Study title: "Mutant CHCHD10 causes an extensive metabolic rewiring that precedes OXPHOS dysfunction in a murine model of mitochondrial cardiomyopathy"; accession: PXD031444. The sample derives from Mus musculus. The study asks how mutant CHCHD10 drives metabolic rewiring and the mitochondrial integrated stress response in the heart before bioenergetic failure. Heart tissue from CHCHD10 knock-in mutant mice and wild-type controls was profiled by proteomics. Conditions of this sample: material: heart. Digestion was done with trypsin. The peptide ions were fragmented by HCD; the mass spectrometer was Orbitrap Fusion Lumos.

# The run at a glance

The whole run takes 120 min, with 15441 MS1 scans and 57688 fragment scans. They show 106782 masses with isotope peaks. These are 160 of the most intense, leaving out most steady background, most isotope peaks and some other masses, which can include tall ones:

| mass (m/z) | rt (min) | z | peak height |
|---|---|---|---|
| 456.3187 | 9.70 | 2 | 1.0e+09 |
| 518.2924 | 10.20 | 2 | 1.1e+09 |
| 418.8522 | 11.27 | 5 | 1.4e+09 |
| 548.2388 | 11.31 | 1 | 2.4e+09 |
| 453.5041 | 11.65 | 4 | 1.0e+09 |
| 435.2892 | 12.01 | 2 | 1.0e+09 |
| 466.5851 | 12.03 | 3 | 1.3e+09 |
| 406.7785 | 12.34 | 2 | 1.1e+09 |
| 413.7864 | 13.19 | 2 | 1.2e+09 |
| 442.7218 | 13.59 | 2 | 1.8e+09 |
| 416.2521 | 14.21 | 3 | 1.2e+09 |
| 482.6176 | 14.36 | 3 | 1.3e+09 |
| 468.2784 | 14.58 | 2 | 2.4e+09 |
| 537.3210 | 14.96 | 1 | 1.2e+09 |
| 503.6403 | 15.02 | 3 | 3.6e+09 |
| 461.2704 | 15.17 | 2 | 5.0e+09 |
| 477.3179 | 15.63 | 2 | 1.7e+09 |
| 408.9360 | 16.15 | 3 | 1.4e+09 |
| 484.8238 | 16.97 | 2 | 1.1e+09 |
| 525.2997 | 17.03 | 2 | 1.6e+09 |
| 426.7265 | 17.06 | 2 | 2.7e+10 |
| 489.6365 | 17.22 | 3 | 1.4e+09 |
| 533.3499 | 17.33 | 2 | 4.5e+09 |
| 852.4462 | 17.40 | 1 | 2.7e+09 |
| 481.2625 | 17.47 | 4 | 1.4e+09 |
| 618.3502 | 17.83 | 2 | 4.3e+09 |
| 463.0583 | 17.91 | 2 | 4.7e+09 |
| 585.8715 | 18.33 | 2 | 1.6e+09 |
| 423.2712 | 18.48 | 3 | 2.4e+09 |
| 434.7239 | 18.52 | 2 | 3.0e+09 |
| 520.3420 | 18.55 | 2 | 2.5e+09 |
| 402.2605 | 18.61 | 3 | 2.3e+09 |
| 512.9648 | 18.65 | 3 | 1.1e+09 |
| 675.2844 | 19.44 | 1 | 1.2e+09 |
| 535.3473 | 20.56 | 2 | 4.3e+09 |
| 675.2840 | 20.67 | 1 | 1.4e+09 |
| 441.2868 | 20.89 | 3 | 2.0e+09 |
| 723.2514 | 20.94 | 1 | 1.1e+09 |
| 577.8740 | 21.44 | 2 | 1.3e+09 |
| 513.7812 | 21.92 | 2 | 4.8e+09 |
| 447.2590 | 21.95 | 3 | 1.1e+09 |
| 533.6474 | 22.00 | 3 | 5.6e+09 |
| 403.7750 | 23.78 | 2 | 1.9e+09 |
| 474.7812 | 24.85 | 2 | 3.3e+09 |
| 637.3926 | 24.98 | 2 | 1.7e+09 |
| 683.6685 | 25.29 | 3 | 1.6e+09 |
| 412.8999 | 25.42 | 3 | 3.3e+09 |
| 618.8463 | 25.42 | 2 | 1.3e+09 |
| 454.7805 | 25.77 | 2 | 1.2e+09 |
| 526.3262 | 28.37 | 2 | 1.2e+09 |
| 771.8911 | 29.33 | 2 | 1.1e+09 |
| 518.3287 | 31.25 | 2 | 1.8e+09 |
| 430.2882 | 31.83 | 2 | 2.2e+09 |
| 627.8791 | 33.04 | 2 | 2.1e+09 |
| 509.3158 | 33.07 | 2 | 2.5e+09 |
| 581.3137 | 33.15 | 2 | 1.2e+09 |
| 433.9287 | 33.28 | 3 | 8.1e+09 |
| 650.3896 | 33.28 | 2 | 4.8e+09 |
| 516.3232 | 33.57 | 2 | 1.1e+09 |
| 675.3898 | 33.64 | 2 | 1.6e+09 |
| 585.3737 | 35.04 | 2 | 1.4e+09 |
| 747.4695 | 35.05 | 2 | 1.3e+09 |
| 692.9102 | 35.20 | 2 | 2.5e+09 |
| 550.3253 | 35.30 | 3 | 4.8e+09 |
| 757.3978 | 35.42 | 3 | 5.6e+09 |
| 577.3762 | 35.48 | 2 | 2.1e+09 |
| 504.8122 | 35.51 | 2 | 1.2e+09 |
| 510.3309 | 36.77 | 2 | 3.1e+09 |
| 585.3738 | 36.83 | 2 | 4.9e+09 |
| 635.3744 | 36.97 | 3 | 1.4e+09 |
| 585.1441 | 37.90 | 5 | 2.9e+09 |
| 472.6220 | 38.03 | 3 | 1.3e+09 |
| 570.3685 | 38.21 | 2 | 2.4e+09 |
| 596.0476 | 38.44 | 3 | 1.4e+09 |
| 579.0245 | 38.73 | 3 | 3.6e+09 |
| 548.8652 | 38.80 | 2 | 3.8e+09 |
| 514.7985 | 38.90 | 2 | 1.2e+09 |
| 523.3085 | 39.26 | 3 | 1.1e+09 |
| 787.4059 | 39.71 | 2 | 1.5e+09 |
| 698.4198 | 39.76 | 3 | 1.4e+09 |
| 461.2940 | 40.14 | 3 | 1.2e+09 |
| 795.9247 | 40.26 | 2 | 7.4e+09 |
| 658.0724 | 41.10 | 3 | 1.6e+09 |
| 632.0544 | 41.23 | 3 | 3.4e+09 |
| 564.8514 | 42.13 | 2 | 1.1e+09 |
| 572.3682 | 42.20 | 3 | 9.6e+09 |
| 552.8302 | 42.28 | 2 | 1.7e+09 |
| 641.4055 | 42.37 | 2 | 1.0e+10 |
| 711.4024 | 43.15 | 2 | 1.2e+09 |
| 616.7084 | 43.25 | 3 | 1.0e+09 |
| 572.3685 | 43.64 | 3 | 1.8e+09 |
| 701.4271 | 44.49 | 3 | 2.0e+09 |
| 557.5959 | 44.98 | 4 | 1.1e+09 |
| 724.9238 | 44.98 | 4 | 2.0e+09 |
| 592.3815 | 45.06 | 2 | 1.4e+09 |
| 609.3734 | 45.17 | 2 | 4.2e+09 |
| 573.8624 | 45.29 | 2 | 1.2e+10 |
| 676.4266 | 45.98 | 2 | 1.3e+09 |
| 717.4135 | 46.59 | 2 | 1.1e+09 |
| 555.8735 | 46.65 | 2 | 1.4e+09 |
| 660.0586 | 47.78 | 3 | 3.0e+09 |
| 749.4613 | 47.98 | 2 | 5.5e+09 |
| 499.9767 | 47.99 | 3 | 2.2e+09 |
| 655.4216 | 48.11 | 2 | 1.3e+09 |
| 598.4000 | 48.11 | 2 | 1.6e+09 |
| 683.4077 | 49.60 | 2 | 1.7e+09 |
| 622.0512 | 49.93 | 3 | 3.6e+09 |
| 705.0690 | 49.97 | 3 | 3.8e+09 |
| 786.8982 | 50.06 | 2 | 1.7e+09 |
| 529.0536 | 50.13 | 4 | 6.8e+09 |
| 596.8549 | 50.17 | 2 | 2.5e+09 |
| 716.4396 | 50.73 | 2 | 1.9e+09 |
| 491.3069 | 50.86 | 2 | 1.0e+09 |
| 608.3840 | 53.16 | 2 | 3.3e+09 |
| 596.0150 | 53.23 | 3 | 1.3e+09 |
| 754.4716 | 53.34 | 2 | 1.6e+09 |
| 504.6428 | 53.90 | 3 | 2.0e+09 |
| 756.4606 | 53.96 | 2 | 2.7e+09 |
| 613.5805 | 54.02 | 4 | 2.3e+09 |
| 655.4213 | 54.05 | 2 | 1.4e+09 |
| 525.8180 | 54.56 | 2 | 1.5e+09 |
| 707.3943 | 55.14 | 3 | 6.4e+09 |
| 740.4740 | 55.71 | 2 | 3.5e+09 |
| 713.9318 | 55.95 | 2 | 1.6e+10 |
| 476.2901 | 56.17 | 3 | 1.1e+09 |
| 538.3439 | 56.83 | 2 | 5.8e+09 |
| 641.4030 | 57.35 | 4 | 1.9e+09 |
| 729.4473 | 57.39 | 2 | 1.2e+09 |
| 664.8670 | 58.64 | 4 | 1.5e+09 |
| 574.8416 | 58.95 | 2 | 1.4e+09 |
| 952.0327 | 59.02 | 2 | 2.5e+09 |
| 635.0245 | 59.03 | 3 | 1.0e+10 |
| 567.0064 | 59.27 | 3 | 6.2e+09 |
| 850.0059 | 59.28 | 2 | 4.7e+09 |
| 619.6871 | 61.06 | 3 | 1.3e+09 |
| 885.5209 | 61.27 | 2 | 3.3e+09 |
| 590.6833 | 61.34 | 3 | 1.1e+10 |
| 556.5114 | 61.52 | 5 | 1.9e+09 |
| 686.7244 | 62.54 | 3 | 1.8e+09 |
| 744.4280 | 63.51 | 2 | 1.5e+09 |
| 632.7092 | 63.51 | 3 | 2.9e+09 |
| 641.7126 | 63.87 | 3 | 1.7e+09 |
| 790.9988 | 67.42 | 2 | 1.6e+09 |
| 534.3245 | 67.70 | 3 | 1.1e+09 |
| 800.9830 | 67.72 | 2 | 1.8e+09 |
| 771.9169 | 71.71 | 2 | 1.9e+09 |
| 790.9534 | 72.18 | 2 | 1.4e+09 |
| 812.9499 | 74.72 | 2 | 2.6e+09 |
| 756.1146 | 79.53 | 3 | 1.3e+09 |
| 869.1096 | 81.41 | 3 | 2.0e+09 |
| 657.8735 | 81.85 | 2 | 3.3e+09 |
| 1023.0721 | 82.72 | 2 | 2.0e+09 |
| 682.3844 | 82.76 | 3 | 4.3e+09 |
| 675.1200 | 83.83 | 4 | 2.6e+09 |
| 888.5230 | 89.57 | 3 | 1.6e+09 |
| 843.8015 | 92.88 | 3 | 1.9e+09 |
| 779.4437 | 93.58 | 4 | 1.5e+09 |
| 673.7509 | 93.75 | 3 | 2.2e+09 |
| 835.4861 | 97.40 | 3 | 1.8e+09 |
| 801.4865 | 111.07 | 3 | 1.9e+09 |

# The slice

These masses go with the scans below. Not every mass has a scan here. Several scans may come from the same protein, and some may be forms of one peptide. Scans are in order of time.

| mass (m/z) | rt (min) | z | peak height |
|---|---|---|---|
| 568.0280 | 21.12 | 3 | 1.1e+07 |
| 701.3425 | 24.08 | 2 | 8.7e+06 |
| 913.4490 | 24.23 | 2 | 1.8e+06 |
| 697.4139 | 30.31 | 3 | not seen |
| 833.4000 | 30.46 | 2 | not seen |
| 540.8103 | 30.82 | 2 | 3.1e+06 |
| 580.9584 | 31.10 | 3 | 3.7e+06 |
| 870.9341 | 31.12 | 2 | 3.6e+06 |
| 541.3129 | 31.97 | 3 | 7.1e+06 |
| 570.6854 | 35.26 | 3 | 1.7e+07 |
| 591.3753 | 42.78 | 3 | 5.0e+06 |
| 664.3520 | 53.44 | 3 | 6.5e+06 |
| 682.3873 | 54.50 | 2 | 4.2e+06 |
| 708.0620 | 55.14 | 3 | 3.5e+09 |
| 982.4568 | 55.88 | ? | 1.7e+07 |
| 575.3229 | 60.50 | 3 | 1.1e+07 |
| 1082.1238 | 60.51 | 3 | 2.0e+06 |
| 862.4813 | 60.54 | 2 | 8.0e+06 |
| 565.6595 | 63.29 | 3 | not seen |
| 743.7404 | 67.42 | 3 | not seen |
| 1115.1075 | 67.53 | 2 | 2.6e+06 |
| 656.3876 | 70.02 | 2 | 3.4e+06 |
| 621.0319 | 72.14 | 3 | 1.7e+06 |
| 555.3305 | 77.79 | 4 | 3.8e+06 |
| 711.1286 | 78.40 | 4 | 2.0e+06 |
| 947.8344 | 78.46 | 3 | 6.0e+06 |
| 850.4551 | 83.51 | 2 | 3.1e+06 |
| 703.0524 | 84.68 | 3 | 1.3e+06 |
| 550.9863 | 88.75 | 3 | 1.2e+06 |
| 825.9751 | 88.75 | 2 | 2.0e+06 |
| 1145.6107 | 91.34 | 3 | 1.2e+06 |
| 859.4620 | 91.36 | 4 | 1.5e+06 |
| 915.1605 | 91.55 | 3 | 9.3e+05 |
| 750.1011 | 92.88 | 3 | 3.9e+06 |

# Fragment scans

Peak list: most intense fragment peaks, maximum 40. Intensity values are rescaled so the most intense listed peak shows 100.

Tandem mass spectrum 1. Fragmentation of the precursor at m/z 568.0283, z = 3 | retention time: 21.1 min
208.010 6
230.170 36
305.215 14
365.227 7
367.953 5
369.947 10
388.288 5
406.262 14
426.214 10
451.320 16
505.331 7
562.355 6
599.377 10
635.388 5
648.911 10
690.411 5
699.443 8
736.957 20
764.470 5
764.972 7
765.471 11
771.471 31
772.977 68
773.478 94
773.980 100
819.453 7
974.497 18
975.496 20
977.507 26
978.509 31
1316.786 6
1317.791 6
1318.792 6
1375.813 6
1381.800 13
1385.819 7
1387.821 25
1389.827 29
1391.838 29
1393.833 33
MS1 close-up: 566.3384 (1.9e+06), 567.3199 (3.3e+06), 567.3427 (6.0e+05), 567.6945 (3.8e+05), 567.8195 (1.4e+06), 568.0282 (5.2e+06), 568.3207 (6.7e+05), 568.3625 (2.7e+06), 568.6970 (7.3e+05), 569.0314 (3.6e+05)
Candidates, best first:
  [+304.2071]-TVGQEK[+304.2071]K[+304.2071], 90%
Protein: Glutamine synthetase (Glul, P15105)
Matched peaks: 451.32 y1, 305.22 cleaved tag, 406.26 b1, 599.38 y5++, 648.91 y6++, 505.33 b2, 819.45 b5, 562.36 b3, 690.41 b4

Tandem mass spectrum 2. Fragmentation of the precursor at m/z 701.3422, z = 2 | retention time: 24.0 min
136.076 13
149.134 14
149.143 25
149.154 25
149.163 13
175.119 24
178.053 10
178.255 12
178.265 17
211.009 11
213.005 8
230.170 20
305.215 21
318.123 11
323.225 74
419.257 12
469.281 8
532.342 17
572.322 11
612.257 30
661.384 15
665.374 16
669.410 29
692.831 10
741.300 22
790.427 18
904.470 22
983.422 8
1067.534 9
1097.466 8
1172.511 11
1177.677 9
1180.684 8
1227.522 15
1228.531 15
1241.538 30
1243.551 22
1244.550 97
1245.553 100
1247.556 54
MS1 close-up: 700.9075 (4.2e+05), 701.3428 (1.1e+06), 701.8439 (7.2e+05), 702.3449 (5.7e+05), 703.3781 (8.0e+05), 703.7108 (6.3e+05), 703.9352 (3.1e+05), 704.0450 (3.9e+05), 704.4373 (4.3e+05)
Candidates, best first:
  [+304.2071]-NLEENYC[+57.0215]R, 99%
Protein: Plasminogen (Plg, P20918)
Matched peaks: 612.26 y4, 175.12 y1, 904.47 b5, 741.30 y5, 305.22 cleaved tag, 790.43 b4, 532.34 b2, 661.38 b3, 136.08 imm. Y, 419.26 b1, 318.12 y2-NH3, 692.83 precursor-NH3++, 1067.53 b6, 983.42 y7

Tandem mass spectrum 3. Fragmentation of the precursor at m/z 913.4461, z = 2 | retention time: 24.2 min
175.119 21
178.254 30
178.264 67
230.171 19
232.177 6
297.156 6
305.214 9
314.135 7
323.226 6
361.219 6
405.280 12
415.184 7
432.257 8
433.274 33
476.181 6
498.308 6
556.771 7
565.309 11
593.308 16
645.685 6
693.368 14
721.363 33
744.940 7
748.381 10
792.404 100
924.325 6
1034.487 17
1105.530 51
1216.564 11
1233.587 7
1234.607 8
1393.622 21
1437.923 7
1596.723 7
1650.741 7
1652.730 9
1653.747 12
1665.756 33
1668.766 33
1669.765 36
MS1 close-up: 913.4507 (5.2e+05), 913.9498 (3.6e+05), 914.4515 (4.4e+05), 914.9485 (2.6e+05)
Candidates, best first:
  [+304.2071]-QC[+57.0215]QPTDTVC[+57.0215]ASVR, 99%
Protein: Lymphocyte antigen 6H (Ly6h, Q9WUC3)
Matched peaks: 792.40 y7, 1105.53 y10, 721.36 b3, 433.27 b1, 1393.62 y12, 175.12 y1, 1034.49 b6, 593.31 b2, 693.37 a3, 405.28 a1, 565.31 a2, 1216.56 y11-NH3, 305.21 cleaved tag, 432.26 y4, 1234.61 b8, 1233.59 y11, 415.18 int(PTDT), 314.14 int(PTD), 476.18 int(DTVC[+57.0215]), 361.22 y3

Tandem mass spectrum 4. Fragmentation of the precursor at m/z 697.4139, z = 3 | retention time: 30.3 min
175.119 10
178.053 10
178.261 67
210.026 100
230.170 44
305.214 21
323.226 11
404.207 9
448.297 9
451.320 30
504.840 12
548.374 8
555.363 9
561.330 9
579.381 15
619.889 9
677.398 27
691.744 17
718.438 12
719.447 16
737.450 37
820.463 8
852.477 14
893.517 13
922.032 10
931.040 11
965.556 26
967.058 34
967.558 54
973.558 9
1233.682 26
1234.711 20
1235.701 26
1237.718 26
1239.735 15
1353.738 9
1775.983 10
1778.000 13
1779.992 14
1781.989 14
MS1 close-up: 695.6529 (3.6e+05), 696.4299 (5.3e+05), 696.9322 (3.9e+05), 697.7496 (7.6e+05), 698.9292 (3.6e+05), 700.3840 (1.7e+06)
Candidates, best first:
  [+304.2071]-K[+304.2071]GTLTEDGTQK[+304.2071], 99%
Protein: Coagulation factor V (F5, O88783)
Matched peaks: 737.45 y4, 451.32 y1, 677.40 b7++, 305.21 cleaved tag, 691.74 precursor-NH3+++, 579.38 y2, 852.48 y5, 504.84 b4++, 619.89 b6++, 555.36 b5++, 448.30 b3++, 820.46 b10++

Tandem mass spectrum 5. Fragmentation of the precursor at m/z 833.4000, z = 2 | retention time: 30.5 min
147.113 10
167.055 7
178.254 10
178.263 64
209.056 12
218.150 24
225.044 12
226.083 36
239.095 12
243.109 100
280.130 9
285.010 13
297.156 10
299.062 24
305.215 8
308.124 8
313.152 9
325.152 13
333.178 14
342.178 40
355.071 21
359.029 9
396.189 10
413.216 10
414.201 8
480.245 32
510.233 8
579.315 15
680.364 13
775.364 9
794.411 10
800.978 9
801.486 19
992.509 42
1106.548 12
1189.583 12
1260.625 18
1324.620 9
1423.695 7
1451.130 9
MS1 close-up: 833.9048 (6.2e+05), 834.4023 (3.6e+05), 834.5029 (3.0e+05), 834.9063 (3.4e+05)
Candidates, best first: no confident match

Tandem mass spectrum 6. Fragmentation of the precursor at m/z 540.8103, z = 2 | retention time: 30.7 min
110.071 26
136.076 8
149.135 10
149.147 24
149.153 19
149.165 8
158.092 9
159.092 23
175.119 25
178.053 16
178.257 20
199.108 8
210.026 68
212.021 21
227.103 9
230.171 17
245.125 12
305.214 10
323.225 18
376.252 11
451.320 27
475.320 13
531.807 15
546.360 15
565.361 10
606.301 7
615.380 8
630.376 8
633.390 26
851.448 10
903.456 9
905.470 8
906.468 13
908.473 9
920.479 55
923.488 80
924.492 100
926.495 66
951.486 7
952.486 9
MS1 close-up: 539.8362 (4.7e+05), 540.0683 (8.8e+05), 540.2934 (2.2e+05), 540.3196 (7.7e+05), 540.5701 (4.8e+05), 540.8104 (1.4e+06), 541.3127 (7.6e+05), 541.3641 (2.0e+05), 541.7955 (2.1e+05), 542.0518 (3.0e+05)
Candidates, best first:
  [+304.2071]-AVASWSR, 99%
Protein: Endothelin-1 receptor (Ednra, Q61614) (or a close relative)
Matched peaks: 633.39 b4, 175.12 y1, 159.09 imm. W, 531.81 precursor-H2O++, 546.36 b3, 475.32 b2, 245.13 y2-NH3, 376.25 b1, 305.21 cleaved tag, 158.09 y1-NH3, 615.38 b4-H2O, 606.30 y5

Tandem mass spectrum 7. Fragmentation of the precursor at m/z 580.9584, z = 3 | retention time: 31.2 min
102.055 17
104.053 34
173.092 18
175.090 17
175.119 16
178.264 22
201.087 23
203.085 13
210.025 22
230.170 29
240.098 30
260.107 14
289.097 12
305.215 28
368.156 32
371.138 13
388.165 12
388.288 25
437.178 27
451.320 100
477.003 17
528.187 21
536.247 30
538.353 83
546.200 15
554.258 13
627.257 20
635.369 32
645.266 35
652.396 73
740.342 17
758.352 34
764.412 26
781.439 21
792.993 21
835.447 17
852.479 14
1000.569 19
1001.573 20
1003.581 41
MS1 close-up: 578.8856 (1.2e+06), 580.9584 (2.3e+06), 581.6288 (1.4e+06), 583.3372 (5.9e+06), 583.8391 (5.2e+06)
Candidates, best first:
  EQQC[+57.0215]VIMAENSK[+304.2071], 99%
Protein: Plasminogen (Plg, P20918)
Matched peaks: 451.32 y1, 538.35 y2, 652.40 y3, 645.27 b5, 758.35 b6, 104.05 imm. M, 368.16 b3-H2O, 635.37 y3-NH3, 240.10 b2-H2O, 305.22 cleaved tag, 764.41 y4-NH3, 201.09 int(AE), 528.19 b4-H2O, 781.44 y4, 627.26 b5-H2O, 173.09 int(AE-CO), 102.06 a1, 740.34 b6-H2O, 175.09 int(MA-CO), 835.45 y5-NH3, 546.20 b4, 852.48 y5, 260.11 int(C[+57.0215]V), 203.09 int(MA), 388.17 int(QC[+57.0215]V), 289.10 int(QC[+57.0215])

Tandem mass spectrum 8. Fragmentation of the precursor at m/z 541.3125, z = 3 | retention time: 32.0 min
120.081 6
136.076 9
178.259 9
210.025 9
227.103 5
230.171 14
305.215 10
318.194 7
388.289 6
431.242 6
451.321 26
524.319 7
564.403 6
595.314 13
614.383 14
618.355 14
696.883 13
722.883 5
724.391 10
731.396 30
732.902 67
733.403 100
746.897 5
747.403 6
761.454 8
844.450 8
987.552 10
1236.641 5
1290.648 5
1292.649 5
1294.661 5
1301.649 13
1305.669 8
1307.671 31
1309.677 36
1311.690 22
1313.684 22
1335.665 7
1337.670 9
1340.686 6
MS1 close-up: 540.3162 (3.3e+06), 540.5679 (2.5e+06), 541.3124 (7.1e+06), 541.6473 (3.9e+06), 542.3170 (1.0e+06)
Candidates, best first:
  [+304.2071]-SSRPEFYK[+304.2071], 99%
Protein: Plasminogen (Plg, P20918)
Matched peaks: 451.32 y1, 618.36 b3-NH3, 614.38 y2, 305.22 cleaved tag, 987.55 y5, 136.08 imm. Y, 761.45 y3, 844.45 b5-NH3, 318.19 b3++, 120.08 imm. F, 431.24 b5++

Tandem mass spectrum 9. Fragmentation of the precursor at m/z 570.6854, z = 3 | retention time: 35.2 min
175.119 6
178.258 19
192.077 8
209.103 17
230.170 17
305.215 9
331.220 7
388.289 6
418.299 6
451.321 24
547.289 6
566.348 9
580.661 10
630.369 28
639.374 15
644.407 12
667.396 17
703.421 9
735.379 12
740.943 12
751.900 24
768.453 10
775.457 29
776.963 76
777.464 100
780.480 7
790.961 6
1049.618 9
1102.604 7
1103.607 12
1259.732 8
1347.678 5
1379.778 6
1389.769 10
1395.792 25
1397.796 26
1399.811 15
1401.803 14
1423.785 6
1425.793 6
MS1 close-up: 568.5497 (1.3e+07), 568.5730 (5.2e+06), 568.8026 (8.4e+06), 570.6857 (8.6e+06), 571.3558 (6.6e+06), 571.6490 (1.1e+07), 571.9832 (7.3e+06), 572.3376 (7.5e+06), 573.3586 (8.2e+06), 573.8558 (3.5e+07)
Candidates, best first:
  [+304.2071]-LSRPATITDK[+304.2071], 99%
Protein: Plasminogen (Plg, P20918)
Matched peaks: 630.37 b9++, 451.32 y1, 667.40 y3, 644.41 b3-NH3, 305.22 cleaved tag, 566.35 y2, 1049.62 y7, 1259.73 b9, 331.22 b3++, 780.48 y4, 418.30 b1

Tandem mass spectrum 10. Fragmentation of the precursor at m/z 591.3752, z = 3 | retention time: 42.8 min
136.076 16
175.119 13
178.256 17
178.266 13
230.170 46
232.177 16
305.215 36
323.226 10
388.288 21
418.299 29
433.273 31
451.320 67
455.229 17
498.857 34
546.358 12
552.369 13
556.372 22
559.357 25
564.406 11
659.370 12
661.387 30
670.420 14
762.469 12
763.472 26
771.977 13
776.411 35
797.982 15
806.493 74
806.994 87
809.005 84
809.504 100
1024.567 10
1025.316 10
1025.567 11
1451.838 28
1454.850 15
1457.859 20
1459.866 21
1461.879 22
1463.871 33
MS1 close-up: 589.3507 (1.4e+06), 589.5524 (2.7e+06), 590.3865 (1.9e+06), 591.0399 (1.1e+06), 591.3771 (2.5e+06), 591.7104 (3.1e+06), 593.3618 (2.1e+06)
Candidates, best first:
  [+304.2071]-QIDDLK[+304.2071]K[+304.2071], 95%
Protein: Ataxin-2 (Atxn2, O70305)
Matched peaks: 451.32 y1, 305.22 cleaved tag, 776.41 b4, 498.86 y3++, 433.27 b1, 661.39 b3, 556.37 y4++, 670.42 y6++, 546.36 b2

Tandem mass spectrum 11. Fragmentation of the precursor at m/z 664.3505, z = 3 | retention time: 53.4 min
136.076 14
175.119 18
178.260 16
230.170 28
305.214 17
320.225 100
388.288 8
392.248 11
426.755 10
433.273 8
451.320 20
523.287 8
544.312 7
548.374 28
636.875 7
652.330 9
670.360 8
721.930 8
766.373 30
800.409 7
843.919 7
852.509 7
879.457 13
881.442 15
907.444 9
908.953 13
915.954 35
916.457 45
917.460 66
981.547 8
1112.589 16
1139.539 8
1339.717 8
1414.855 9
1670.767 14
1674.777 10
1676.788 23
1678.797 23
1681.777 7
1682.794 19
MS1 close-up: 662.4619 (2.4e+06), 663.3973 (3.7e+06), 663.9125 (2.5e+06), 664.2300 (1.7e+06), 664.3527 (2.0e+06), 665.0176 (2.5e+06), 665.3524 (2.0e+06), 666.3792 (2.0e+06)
Candidates, best first:
  [+304.2071]-SMENIMEMNK[+304.2071]R, 99%
Protein: Disks large homolog 1 (Dlg1, Q811D0)
Matched peaks: 766.37 b4, 175.12 y1, 305.21 cleaved tag, 1112.59 y6, 879.46 b5, 392.25 b1, 426.76 y4++, 652.33 b3, 1139.54 b7, 981.55 y5, 523.29 b2, 1339.72 y8, 670.36 y8++, 852.51 y4, 800.41 y10++

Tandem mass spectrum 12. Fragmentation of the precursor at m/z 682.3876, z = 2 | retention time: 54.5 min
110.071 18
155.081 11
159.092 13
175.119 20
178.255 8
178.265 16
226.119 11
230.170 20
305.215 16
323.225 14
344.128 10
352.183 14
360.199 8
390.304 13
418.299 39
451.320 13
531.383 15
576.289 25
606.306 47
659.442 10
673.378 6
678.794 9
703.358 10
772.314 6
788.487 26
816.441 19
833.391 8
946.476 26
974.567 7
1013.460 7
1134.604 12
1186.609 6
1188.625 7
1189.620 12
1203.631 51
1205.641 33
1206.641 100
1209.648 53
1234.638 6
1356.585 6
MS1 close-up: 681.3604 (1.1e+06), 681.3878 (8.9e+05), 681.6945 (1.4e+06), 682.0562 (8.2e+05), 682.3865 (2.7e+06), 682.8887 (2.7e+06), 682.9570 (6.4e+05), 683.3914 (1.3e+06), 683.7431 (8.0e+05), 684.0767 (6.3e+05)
Candidates, best first:
  [+304.2071]-IIQEWQSR, 99%
Protein: Serine/threonine/tyrosine-interacting-like protein 2 (Styxl2, Q148W8)
Matched peaks: 418.30 b1, 946.48 y7, 788.49 b4, 576.29 y4, 175.12 y1, 305.22 cleaved tag, 531.38 b2, 390.30 a1, 159.09 imm. W, 659.44 b3, 833.39 y6, 974.57 b5, 673.38 precursor-H2O++
Likely also present: [+304.2071]-DADPLVTGAPGAPMDLQC[+57.0215]HDANR (4+, m/z 682.08): 360.20 y3, 606.31 b3, 703.36 b4, 772.31 y6, 816.44 b5, 1013.46 y8, 1356.59 y11

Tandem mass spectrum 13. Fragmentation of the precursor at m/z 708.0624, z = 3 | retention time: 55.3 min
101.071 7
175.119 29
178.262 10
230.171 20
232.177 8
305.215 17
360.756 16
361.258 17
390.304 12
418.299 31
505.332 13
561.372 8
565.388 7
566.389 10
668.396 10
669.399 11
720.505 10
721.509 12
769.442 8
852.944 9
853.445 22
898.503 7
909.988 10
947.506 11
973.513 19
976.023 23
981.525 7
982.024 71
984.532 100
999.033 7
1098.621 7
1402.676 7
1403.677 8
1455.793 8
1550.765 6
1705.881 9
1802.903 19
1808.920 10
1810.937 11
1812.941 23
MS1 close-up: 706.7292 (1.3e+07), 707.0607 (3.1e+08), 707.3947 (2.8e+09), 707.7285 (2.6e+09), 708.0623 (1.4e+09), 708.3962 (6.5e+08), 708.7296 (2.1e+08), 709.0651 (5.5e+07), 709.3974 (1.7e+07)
Candidates, best first:
  [+304.2071]-LSQTEDRQLRSSIER, 30%
Protein: Disks large homolog 1 (Dlg1, Q811D0), if the peptide is right
Matched peaks: 418.30 b1, 175.12 y1, 853.45 b12++, 305.22 cleaved tag, 505.33 b2, 390.30 a1, 909.99 b13++, 852.94 y14++, 1705.88 b12, 101.07 imm. Q

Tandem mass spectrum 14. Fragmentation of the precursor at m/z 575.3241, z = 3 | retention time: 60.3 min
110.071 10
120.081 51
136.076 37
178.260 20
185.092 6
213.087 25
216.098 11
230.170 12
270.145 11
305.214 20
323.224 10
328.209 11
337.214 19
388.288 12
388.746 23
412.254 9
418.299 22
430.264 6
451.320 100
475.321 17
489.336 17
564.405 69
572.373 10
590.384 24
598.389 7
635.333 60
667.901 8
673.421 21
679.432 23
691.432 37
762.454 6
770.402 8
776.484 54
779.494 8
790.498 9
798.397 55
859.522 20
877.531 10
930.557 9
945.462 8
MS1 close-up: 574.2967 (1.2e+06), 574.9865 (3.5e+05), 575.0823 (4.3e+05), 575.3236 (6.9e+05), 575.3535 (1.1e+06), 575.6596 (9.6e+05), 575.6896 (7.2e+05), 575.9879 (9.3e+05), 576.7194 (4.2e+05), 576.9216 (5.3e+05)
Candidates, best first:
  [+304.2071]-NTDYFSQLK[+304.2071], 99%
Protein: Cytosolic 5'-nucleotidase 3A (Nt5c3a, Q9D020)
Matched peaks: 451.32 y1, 564.41 y2, 635.33 b3, 798.40 b4, 120.08 imm. F, 136.08 imm. Y, 305.21 cleaved tag, 216.10 int(SQ), 770.40 a4, 945.46 b5, 779.49 y4

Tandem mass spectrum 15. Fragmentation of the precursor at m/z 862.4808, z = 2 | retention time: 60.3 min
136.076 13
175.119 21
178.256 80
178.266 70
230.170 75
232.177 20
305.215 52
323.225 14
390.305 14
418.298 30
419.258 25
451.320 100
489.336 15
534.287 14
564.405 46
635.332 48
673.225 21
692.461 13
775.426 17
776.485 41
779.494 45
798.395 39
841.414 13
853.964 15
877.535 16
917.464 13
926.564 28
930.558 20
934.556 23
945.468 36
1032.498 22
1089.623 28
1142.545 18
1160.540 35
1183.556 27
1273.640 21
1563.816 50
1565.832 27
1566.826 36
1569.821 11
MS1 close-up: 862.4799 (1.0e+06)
The same neutral mass as scan 14, at another charge and at about the same time. The peaks in common include that scan's b3, b4, b5, y1, y2 and y4.
Candidates, best first:
  [+304.2071]-NTDYFSQLK[+304.2071], 99%
Protein: Cytosolic 5'-nucleotidase 3A (Nt5c3a, Q9D020)
Matched peaks: 451.32 y1, 305.22 cleaved tag, 635.33 b3, 564.41 y2, 779.49 y4, 798.40 b4, 945.47 b5, 926.56 y5, 1089.62 y6, 419.26 b1, 1032.50 b6, 1273.64 b8, 1142.55 b7-H2O, 853.96 precursor-NH3++, 692.46 y3, 136.08 imm. Y, 917.46 a5

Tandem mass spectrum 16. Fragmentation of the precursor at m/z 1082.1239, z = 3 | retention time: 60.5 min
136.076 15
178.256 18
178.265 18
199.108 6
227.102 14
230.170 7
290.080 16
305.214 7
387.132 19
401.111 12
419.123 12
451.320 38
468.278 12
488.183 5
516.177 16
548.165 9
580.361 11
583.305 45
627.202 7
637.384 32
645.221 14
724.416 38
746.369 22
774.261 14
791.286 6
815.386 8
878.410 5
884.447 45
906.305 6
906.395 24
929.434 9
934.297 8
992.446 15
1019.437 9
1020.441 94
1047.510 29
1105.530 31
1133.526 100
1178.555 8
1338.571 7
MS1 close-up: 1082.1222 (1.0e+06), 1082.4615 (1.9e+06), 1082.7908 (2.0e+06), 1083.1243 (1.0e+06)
Candidates, best first:
  [+304.2071]-YDYC[+57.0215]NIPEC[+57.0215]EEEC[+57.0215]MYC[+57.0215]SGEK[+304.2071], 99%
Protein: Plasminogen (Plg, P20918)
Matched peaks: 1133.53 b6, 1020.44 b5, 583.31 b2, 884.45 y5, 724.42 y4, 451.32 y1, 637.38 y3, 1105.53 a6, 1047.51 y6, 906.40 b4, 746.37 b3, 387.13 int(PEC[+57.0215]), 516.18 int(PEC[+57.0215]E), 290.08 int(EC[+57.0215]), 136.08 imm. Y, 992.45 a5, 774.26 int(PEC[+57.0215]EEE), 227.10 int(PE), 645.22 int(PEC[+57.0215]EE), 419.12 int(EC[+57.0215]E), 468.28 b1, 401.11 int(EC[+57.0215]E-H2O), 580.36 y2, 548.17 int(EC[+57.0215]EE), 1178.56 y7, 305.21 cleaved tag, 1338.57 y8, 199.11 int(PE-CO)

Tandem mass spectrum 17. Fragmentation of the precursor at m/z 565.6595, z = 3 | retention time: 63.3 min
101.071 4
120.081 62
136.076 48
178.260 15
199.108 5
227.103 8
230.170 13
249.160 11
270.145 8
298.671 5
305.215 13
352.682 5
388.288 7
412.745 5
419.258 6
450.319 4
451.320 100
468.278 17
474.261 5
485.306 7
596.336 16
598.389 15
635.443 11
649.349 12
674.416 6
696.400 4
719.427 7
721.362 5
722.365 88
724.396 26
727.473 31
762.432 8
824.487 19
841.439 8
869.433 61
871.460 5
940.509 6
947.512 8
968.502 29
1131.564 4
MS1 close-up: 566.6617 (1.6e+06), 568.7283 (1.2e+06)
Candidates, best first:
  [+304.2071]-NTSDFVYLK[+304.2071], 99%
Protein: Disks large homolog 1 (Dlg1, Q811D0)
Matched peaks: 451.32 y1, 722.37 b4, 120.08 imm. F, 869.43 b5, 136.08 imm. Y, 727.47 y3, 968.50 b6, 305.22 cleaved tag, 841.44 a5, 419.26 b1, 940.51 a6, 1131.56 b7

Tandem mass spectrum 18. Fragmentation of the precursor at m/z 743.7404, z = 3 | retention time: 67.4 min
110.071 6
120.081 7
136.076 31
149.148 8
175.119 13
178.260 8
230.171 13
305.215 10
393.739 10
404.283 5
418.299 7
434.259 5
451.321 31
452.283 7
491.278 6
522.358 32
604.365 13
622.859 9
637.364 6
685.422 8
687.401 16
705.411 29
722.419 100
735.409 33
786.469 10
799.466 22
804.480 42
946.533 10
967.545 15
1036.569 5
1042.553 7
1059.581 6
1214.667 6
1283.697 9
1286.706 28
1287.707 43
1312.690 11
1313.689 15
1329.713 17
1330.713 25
Candidates, best first:
  [+304.2071]-EGITVYSTQFGGYAK[+304.2071], 99%
Protein: Heme-binding protein 1 (Hebp1, Q9R257)
Matched peaks: 804.48 b5, 522.36 y2, 136.08 imm. Y, 451.32 y1, 705.41 b4, 799.47 y5, 687.40 b4-H2O, 967.55 b6, 604.37 b3, 946.53 y6, 786.47 b5-H2O, 305.22 cleaved tag, 685.42 y3, 120.08 imm. F, 491.28 b2, 1036.57 b7-H2O, 434.26 b1

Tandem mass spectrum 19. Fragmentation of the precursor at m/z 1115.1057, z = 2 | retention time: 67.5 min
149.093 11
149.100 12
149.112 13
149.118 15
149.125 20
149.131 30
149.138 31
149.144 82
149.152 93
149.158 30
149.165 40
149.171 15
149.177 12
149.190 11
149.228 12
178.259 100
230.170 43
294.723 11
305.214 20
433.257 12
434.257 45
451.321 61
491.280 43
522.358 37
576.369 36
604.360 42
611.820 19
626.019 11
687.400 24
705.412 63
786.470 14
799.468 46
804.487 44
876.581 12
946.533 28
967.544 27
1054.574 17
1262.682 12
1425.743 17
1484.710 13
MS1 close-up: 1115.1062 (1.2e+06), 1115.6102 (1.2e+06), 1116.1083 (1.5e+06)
Same neutral mass as scan 18, at another charge and at about the same time. The peaks in common include scan 18's b3, b4, b5, b6, y1, y2, y5 and y6.
Candidates, best first:
  [+304.2071]-EGITVYSTQFGGYAK[+304.2071], 99%
Protein: Heme-binding protein 1 (Hebp1, Q9R257)
Matched peaks: 705.41 b4, 451.32 y1, 799.47 y5, 434.26 b1, 804.49 b5, 491.28 b2, 604.36 b3, 522.36 y2, 576.37 a3, 946.53 y6, 967.54 b6, 687.40 b4-H2O, 305.21 cleaved tag, 1054.57 b7, 1425.74 y10, 786.47 b5-H2O, 1262.68 y9

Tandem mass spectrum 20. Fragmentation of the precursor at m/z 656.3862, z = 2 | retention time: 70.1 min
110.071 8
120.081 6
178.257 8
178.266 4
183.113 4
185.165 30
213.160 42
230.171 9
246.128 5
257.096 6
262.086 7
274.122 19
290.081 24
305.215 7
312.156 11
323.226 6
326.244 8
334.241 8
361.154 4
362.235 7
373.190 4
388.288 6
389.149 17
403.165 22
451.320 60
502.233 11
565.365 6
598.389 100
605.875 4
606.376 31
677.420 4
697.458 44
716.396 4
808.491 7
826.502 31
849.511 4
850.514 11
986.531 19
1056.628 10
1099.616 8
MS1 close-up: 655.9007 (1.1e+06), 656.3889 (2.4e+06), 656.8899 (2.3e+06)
Candidates, best first:
  LVLC[+57.0215]EVFK[+304.2071], 99%
Protein: Glutamine synthetase (Glul, P15105)
Matched peaks: 598.39 y2, 451.32 y1, 697.46 y3, 213.16 b2, 826.50 y4, 185.17 a2, 290.08 int(C[+57.0215]E), 403.17 int(LC[+57.0215]E), 986.53 y5, 274.12 int(LC[+57.0215]), 389.15 int(C[+57.0215]EV), 502.23 int(VLC[+57.0215]E), 326.24 b3, 1099.62 y6, 305.22 cleaved tag, 808.49 y4-H2O, 262.09 int(C[+57.0215]E-CO), 120.08 imm. F, 246.13 int(LC[+57.0215]-CO), 373.19 int(VLC[+57.0215])

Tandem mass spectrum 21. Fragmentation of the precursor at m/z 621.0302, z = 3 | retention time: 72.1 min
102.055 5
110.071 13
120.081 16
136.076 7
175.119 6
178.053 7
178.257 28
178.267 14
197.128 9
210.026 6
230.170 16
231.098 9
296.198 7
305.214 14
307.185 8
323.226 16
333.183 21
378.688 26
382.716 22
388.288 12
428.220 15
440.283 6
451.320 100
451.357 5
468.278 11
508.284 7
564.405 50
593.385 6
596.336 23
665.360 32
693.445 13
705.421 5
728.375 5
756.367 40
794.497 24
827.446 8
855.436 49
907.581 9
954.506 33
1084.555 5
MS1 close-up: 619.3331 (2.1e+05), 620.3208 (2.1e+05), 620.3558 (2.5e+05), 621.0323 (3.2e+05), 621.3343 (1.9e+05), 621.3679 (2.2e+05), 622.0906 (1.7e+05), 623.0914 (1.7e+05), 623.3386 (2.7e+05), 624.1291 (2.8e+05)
Candidates, best first:
  [+304.2071]-YQC[+57.0215]VVLTEIK[+304.2071], 99%
Protein: Ubiquitin-like modifier-activating enzyme 6 (Uba6, Q8C7R4)
Matched peaks: 451.32 y1, 564.41 y2, 855.44 b4, 756.37 b3, 954.51 b5, 794.50 y4, 596.34 b2, 305.21 cleaved tag, 693.45 y3, 468.28 b1, 231.10 int(TE), 907.58 y5, 827.45 a4, 136.08 imm. Y, 440.28 a1, 728.38 a3, 102.06 imm. E

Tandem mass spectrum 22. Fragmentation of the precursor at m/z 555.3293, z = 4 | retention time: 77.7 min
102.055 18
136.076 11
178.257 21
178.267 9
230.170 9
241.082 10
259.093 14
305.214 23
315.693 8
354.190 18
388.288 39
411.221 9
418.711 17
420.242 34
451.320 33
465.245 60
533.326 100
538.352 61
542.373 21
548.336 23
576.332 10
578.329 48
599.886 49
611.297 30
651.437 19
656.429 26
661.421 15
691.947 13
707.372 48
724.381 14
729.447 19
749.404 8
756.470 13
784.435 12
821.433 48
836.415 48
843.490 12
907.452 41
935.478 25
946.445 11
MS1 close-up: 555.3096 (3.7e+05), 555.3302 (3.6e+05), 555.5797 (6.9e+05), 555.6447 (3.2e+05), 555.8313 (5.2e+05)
Candidates, best first:
  [+304.2071]-C[+57.0215]IEEAIDK[+304.2071]LSK[+304.2071], 99%
Protein: Glutamine synthetase (Glul, P15105)
Matched peaks: 538.35 y2, 465.25 b1, 599.89 y5++, 836.42 b4, 707.37 b3, 578.33 b2, 907.45 b5, 451.32 y1, 656.43 y6++, 305.21 cleaved tag, 548.34 int(DK[+304.2071]), 542.37 y4++, 651.44 y3, 102.06 imm. E, 661.42 int(IDK[+304.2071]), 259.09 int(EE), 756.47 y8++, 691.95 y7++, 784.44 b8++, 241.08 int(EE-H2O)

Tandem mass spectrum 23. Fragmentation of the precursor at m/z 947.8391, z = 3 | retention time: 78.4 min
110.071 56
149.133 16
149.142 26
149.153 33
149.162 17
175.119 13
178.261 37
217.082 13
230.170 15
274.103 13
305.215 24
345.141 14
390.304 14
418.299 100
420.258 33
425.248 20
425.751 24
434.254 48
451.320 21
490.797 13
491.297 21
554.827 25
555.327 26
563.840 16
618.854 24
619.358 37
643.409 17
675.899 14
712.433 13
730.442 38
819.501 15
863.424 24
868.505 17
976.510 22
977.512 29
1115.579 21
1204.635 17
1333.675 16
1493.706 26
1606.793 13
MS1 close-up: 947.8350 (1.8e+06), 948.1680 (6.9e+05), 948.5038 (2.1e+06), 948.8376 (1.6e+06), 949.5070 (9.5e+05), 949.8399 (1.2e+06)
Candidates, best first:
  [+304.2071]-IPQSHIQQIC[+57.0215]ENILTSGENLSR, 90%
Protein: Glutathione S-transferase LANCL1 (Lancl1, O89112)
Matched peaks: 418.30 b1, 110.07 imm. H, 434.25 b5++, 730.44 b4, 555.33 b7++ iso1, 554.83 b7++, 863.42 y8, 618.85 b8++, 305.22 cleaved tag, 976.51 y9, 425.25 b5-H2O++, 643.41 b3, 390.30 a1, 274.10 int(SGE), 712.43 b4-H2O, 175.12 y1, 490.80 b6++

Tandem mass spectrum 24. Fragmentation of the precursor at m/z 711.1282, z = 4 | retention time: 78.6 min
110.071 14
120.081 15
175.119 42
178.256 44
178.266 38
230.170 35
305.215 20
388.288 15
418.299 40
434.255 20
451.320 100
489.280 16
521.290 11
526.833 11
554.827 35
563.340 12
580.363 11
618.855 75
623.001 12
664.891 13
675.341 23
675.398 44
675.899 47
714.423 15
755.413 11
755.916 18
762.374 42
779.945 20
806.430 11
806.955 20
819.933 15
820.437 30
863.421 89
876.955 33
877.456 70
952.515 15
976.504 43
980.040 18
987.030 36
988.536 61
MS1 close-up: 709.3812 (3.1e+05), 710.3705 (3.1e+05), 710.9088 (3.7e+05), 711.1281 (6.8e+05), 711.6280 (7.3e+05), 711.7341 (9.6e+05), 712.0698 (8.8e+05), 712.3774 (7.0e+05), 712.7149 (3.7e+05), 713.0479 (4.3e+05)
Same neutral mass as scan 23, in a different charge state and at about the same time. The peaks in common include that scan's b1, b5++, b7++, b8++, y1, y8 and y9.
Candidates, best first:
  [+304.2071]-IPQSHIQQIC[+57.0215]ENILTSGENLSR, 99%
Protein: Glutathione S-transferase LANCL1 (Lancl1, O89112)
Matched peaks: 863.42 y8, 618.86 b8++, 675.90 b9++ iso1, 675.40 b9++, 976.50 y9, 175.12 y1, 762.37 y7, 418.30 b1, 554.83 b7++, 876.96 b12++, 675.34 y6, 305.22 cleaved tag, 434.26 b5++, 755.92 b10++ iso1, 489.28 y4, 819.93 b11++, 110.07 imm. H, 755.41 b10++

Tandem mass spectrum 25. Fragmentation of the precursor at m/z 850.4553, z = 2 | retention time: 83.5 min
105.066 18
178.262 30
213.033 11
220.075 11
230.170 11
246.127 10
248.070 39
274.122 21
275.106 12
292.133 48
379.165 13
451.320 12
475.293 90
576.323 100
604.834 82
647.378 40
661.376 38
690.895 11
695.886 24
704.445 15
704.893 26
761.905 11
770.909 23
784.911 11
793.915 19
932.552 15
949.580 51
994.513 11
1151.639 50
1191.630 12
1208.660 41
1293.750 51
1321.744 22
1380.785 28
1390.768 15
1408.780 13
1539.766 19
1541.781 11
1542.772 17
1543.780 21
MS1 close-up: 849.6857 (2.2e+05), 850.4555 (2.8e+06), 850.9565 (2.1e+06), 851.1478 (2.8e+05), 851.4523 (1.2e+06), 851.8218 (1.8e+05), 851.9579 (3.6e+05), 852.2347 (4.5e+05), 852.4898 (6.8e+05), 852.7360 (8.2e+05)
Candidates, best first:
  [+304.2071]-RFLLDSDGLSC[+57.0215]L, 99%
Protein: Large ribosomal subunit protein mL46 (Mrpl46, Q9EQI8)
Matched peaks: 576.32 b7++, 604.83 b8++, 949.58 b5, 1293.75 a9, 1151.64 b7, 292.13 y2, 1208.66 b8, 248.07 int(SC[+57.0215]), 661.38 b9++, 1380.79 a10, 704.89 b10++, 695.89 b10-H2O++, 1321.74 b9, 274.12 y2-H2O, 932.55 b5-NH3, 704.45 b3-NH3, 1390.77 b10-H2O, 1408.78 b10, 379.17 y3, 1191.63 b8-NH3, 784.91 b11++, 220.08 int(SC[+57.0215]-CO)

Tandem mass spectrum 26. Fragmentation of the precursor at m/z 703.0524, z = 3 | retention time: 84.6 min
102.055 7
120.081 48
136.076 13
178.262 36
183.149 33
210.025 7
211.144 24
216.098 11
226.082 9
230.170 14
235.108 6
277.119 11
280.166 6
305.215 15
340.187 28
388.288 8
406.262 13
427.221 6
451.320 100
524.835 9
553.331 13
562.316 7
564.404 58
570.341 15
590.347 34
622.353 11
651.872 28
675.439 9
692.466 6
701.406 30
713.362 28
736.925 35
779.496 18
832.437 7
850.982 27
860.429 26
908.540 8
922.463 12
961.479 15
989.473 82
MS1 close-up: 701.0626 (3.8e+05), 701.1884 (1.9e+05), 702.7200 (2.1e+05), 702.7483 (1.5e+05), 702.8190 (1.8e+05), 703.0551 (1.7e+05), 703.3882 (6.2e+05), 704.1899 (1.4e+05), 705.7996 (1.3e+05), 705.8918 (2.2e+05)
Candidates, best first:
  [+304.2071]-TFC[+57.0215]FEPLESQIK[+304.2071], 99%
Protein: Ubiquitin-like modifier-activating enzyme 6 (Uba6, Q8C7R4)
Matched peaks: 451.32 y1, 989.47 b5, 564.40 y2, 120.08 imm. F, 183.15 int(PL-CO), 713.36 b3, 340.19 int(EPL), 860.43 b4, 211.14 int(PL), 779.50 y4, 305.22 cleaved tag, 961.48 a5, 553.33 b2, 406.26 b1, 216.10 int(SQ), 277.12 int(FE), 675.44 y3-NH3, 908.54 y5, 832.44 a4, 102.06 imm. E, 427.22 int(PLES), 692.47 y3

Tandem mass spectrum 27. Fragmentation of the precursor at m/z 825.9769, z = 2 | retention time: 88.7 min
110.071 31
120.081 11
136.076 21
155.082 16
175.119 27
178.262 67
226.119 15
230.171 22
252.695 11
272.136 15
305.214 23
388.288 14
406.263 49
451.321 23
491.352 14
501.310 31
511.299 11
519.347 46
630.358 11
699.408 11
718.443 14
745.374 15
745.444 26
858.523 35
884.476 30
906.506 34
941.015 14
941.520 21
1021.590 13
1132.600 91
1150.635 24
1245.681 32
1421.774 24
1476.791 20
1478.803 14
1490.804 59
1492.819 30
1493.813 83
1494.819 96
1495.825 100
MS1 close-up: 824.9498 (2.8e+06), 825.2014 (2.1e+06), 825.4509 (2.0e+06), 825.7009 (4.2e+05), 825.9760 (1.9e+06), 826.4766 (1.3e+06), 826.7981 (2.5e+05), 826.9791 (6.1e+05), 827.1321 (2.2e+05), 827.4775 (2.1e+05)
Candidates, best first:
  [+304.2071]-TLPELYELVNR, 99%
Protein: Plasma alpha-L-fucosidase (Fuca2, Q99KR8)
Matched peaks: 1132.60 y9, 406.26 b1, 519.35 b2, 858.52 b5, 906.51 y7, 1245.68 y10, 501.31 y4, 175.12 y1, 745.44 b4, 1150.64 b7, 305.21 cleaved tag, 136.08 imm. Y, 745.37 int(PELYEL), 272.14 y2-NH3, 491.35 a2, 1021.59 b6, 630.36 y5

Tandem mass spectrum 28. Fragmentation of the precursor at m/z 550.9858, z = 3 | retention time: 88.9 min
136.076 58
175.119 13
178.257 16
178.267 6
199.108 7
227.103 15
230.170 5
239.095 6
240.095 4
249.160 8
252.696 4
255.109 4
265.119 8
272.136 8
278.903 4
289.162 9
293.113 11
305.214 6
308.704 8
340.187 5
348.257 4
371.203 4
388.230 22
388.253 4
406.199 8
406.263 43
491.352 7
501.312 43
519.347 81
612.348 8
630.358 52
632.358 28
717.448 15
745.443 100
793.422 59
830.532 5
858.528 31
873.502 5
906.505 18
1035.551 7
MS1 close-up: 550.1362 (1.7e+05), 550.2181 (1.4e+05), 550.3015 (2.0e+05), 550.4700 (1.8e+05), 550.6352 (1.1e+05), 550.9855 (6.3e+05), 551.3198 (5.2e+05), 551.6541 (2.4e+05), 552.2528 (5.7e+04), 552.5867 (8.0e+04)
The same neutral mass as scan 27, at another charge and at about the same time. The peaks in common include that scan's b1, b2, b4, b5, y1, y4, y5 and y7.
Candidates, best first:
  [+304.2071]-TLPELYELVNR, 99%
Protein: Plasma alpha-L-fucosidase (Fuca2, Q99KR8)
Matched peaks: 745.44 b4, 519.35 b2, 793.42 y6, 136.08 imm. Y, 630.36 y5, 501.31 y4, 406.26 b1, 858.53 b5, 388.23 y3, 906.51 y7, 227.10 int(PE), 717.45 a4, 175.12 y1, 293.11 int(YE), 289.16 y2, 406.20 int(ELY), 265.12 int(YE-CO), 272.14 y2-NH3, 612.35 y5-H2O, 199.11 int(PE-CO), 491.35 a2, 1035.55 y8, 305.21 cleaved tag, 830.53 a5, 340.19 int(LPE), 371.20 y3-NH3

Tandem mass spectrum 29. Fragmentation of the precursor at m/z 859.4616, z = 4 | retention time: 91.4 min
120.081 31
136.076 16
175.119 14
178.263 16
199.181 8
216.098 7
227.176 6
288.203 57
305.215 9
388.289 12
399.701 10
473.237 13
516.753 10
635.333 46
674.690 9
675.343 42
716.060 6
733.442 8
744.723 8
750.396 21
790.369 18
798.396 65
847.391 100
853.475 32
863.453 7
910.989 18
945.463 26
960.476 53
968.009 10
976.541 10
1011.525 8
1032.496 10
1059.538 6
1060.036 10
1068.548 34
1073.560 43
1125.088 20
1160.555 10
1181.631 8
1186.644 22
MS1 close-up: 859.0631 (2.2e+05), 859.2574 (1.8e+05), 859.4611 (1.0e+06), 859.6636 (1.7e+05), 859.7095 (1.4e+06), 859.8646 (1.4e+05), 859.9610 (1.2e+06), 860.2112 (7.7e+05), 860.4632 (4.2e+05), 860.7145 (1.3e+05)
Against scan 14, the neutral mass is about 1710.87 Da heavier. Shared peaks include scan 14's b3, b4 and b5.
Candidates, best first:
  [+304.2071]-NTDYFSQLK[+304.2071]DNSNIILLGDSQGDLR, 99%
Protein: Cytosolic 5'-nucleotidase 3A (Nt5c3a, Q9D020)
Matched peaks: 847.39 y8, 798.40 b4, 288.20 y2, 960.48 y9, 635.33 b3, 1073.56 y10, 675.34 y6, 1068.55 b13++, 853.48 b9++, 120.08 imm. F, 945.46 b5, 1186.64 y11, 1125.09 b14++, 790.37 y7, 910.99 b10++, 136.08 imm. Y, 175.12 y1, 1060.04 b13-NH3++, 968.01 b11++, 1032.50 b6, 1160.56 b7, 305.22 cleaved tag, 199.18 int(II-CO), 1011.53 b12++, 1181.63 b15++, 216.10 int(SQ), 227.18 int(II), 1059.54 b13-H2O++

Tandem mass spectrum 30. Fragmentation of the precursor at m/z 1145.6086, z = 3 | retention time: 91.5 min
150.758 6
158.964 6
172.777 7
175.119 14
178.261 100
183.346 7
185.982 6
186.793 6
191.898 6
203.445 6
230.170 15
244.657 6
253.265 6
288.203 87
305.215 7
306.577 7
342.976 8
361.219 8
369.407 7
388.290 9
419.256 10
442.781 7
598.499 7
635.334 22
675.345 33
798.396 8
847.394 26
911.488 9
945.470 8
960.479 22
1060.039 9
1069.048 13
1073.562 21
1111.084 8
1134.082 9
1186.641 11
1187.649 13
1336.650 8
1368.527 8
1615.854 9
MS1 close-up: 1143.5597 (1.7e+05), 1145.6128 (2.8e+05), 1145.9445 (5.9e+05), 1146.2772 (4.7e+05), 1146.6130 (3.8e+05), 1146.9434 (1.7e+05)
Same neutral mass as scan 29, in a different charge state and at about the same time. Recurring here: scan 29's b5, y1, y2, y6, y8, y9, y10 and y11.
Candidates, best first:
  [+304.2071]-NTDYFSQLK[+304.2071]DNSNIILLGDSQGDLR, 90%
Protein: Cytosolic 5'-nucleotidase 3A (Nt5c3a, Q9D020)
Matched peaks: 288.20 y2, 675.35 y6, 847.39 y8, 960.48 y9, 635.33 b3, 1073.56 y10, 175.12 y1, 1187.65 y11 iso1, 1186.64 y11, 419.26 b1, 1060.04 b13-NH3++, 798.40 b4, 945.47 b5, 305.22 cleaved tag

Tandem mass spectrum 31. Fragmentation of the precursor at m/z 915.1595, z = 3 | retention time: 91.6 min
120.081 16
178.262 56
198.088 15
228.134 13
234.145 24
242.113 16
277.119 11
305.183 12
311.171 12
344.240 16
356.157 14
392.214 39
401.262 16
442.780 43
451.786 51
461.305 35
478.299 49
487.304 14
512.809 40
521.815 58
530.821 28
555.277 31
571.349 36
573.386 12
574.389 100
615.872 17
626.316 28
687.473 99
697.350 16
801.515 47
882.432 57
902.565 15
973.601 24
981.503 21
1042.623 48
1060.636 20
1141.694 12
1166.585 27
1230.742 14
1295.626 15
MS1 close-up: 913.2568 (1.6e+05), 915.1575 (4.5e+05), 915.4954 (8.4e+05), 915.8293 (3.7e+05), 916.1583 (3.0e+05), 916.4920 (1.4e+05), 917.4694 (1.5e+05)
Candidates, best first:
  [+304.2071]-RLLGSAASSPGYQSSYQVGINQR, 45%
Protein: CTTNBP2 N-terminal-like protein (Cttnbp2nl, Q99LJ0), if the peptide is right
Matched peaks: 574.39 b2, 687.47 b3, 521.82 b8-H2O++, 451.79 b6++, 478.30 b7-H2O++, 1042.62 b8-H2O, 442.78 b6-H2O++, 461.31 b1, 530.82 b8++, 973.60 b7, 1060.64 b8, 242.11 int(SPG), 344.24 b3++, 902.57 b6, 487.30 b7++

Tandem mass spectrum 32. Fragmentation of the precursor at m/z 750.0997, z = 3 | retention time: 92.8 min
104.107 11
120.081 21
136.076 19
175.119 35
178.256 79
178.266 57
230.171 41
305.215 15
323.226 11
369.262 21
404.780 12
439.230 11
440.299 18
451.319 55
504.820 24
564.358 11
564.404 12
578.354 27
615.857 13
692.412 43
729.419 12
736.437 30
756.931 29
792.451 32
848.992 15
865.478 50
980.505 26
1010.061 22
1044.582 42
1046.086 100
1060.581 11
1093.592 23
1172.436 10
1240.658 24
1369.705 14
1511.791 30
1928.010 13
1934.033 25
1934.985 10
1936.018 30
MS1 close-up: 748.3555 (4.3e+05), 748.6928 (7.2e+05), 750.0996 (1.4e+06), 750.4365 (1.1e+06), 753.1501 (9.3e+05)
Candidates, best first:
  [+304.2071]-K[+304.2071]AAEFLDEALLTYR, 99%
Protein: Serine/threonine/tyrosine-interacting-like protein 2 (Styxl2, Q148W8)
Matched peaks: 865.48 y7, 692.41 b7++, 175.12 y1, 792.45 b9++, 736.44 y6, 756.93 b8++, 578.35 b5++, 980.51 y8, 1240.66 y10, 504.82 b4++, 1093.59 y9, 120.08 imm. F, 369.26 b1++, 136.08 imm. Y, 440.30 b3++, 848.99 b10++, 305.22 cleaved tag, 1369.71 y11, 404.78 b2++, 439.23 y3

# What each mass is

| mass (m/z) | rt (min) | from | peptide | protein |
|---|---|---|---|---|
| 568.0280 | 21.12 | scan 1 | [+304.2071]-TVGQEK[+304.2071]K[+304.2071] | Glul |
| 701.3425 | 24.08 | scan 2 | [+304.2071]-NLEENYC[+57.0215]R | Plg |
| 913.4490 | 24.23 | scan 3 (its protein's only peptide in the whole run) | [+304.2071]-QC[+57.0215]QPTDTVC[+57.0215]ASVR | Ly6h (rests on one peptide) |
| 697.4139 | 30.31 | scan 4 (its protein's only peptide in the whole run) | [+304.2071]-K[+304.2071]GTLTEDGTQK[+304.2071] | F5 (rests on one peptide) |
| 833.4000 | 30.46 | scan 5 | unassigned | - |
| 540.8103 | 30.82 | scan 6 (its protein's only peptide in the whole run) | [+304.2071]-AVASWSR | Ednra (or a close relative) (rests on one peptide) |
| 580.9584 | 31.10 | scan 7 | EQQC[+57.0215]VIMAENSK[+304.2071] | Plg |
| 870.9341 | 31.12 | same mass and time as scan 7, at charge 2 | EQQC[+57.0215]VIMAENSK[+304.2071] | Plg |
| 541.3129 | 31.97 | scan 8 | [+304.2071]-SSRPEFYK[+304.2071] | Plg |
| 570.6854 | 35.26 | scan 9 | [+304.2071]-LSRPATITDK[+304.2071] | Plg |
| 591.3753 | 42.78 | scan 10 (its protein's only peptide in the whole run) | [+304.2071]-QIDDLK[+304.2071]K[+304.2071] | Atxn2 (rests on one peptide) |
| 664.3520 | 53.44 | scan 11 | [+304.2071]-SMENIMEMNK[+304.2071]R | Dlg1 |
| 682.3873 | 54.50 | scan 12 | [+304.2071]-IIQEWQSR | Styxl2 |
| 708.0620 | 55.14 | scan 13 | [+304.2071]-LSQTEDRQLRSSIER (only a guess) | Dlg1, if the peptide is right |
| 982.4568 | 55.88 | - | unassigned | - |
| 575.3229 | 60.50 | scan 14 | [+304.2071]-NTDYFSQLK[+304.2071] | Nt5c3a |
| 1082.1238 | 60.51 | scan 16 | [+304.2071]-YDYC[+57.0215]NIPEC[+57.0215]EEEC[+57.0215]MYC[+57.0215]SGEK[+304.2071] | Plg |
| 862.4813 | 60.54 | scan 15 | [+304.2071]-NTDYFSQLK[+304.2071] | Nt5c3a |
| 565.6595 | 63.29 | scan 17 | [+304.2071]-NTSDFVYLK[+304.2071] | Dlg1 |
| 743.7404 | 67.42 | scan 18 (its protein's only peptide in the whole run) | [+304.2071]-EGITVYSTQFGGYAK[+304.2071] | Hebp1 (rests on one peptide) |
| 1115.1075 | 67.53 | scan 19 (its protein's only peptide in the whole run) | [+304.2071]-EGITVYSTQFGGYAK[+304.2071] | Hebp1 (rests on one peptide) |
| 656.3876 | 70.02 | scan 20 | LVLC[+57.0215]EVFK[+304.2071] | Glul |
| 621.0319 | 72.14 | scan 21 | [+304.2071]-YQC[+57.0215]VVLTEIK[+304.2071] | Uba6 |
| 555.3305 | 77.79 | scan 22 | [+304.2071]-C[+57.0215]IEEAIDK[+304.2071]LSK[+304.2071] | Glul |
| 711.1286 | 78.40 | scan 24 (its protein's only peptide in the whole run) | [+304.2071]-IPQSHIQQIC[+57.0215]ENILTSGENLSR | Lancl1 (rests on one peptide) |
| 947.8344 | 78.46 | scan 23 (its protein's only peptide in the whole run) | [+304.2071]-IPQSHIQQIC[+57.0215]ENILTSGENLSR | Lancl1 (rests on one peptide) |
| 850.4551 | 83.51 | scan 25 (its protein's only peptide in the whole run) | [+304.2071]-RFLLDSDGLSC[+57.0215]L | Mrpl46 (rests on one peptide) |
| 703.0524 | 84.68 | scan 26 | [+304.2071]-TFC[+57.0215]FEPLESQIK[+304.2071] | Uba6 |
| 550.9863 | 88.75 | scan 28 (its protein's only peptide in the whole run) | [+304.2071]-TLPELYELVNR | Fuca2 (rests on one peptide) |
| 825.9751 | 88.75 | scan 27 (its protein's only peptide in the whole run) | [+304.2071]-TLPELYELVNR | Fuca2 (rests on one peptide) |
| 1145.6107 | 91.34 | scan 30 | [+304.2071]-NTDYFSQLK[+304.2071]DNSNIILLGDSQGDLR | Nt5c3a |
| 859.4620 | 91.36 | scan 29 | [+304.2071]-NTDYFSQLK[+304.2071]DNSNIILLGDSQGDLR | Nt5c3a |
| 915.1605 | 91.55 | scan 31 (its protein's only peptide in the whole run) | [+304.2071]-RLLGSAASSPGYQSSYQVGINQR (only a guess) | Cttnbp2nl, if the peptide is right (rests on one peptide) |
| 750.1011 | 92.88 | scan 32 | [+304.2071]-K[+304.2071]AAEFLDEALLTYR | Styxl2 |

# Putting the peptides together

- Scans 1, 20 and 22: 3 peptides of Glutamine synthetase (Glul, P15105). These scans cover residues 96-103, 269-279 and 328-334 of its 373 residues.
- Scans 2, 7, 8, 9 and 16: 5 peptides of Plasminogen (Plg, P20918). These scans cover residues 70-81, 173-192, 318-325, 629-636 and 673-682 of its 812 residues.
- Scans 11 and 17: 2 peptides of Disks large homolog 1 (Dlg1, Q811D0). These scans cover residues 393-401 and 835-845 of its 905 residues. Scan 13 may belong here too.
- Scans 12 and 32: 2 peptides of Serine/threonine/tyrosine-interacting-like protein 2 (Styxl2, Q148W8). These scans cover residues 205-218 and 388-395 of its 1138 residues.
- Scans 14, 15, 29 and 30: 2 peptides of Cytosolic 5'-nucleotidase 3A (Nt5c3a, Q9D020). These scans cover residues 254-278 of its 331 residues.
- Scans 21 and 26: 2 peptides of Ubiquitin-like modifier-activating enzyme 6 (Uba6, Q8C7R4). These scans cover residues 154-163 and 296-307 of its 1053 residues.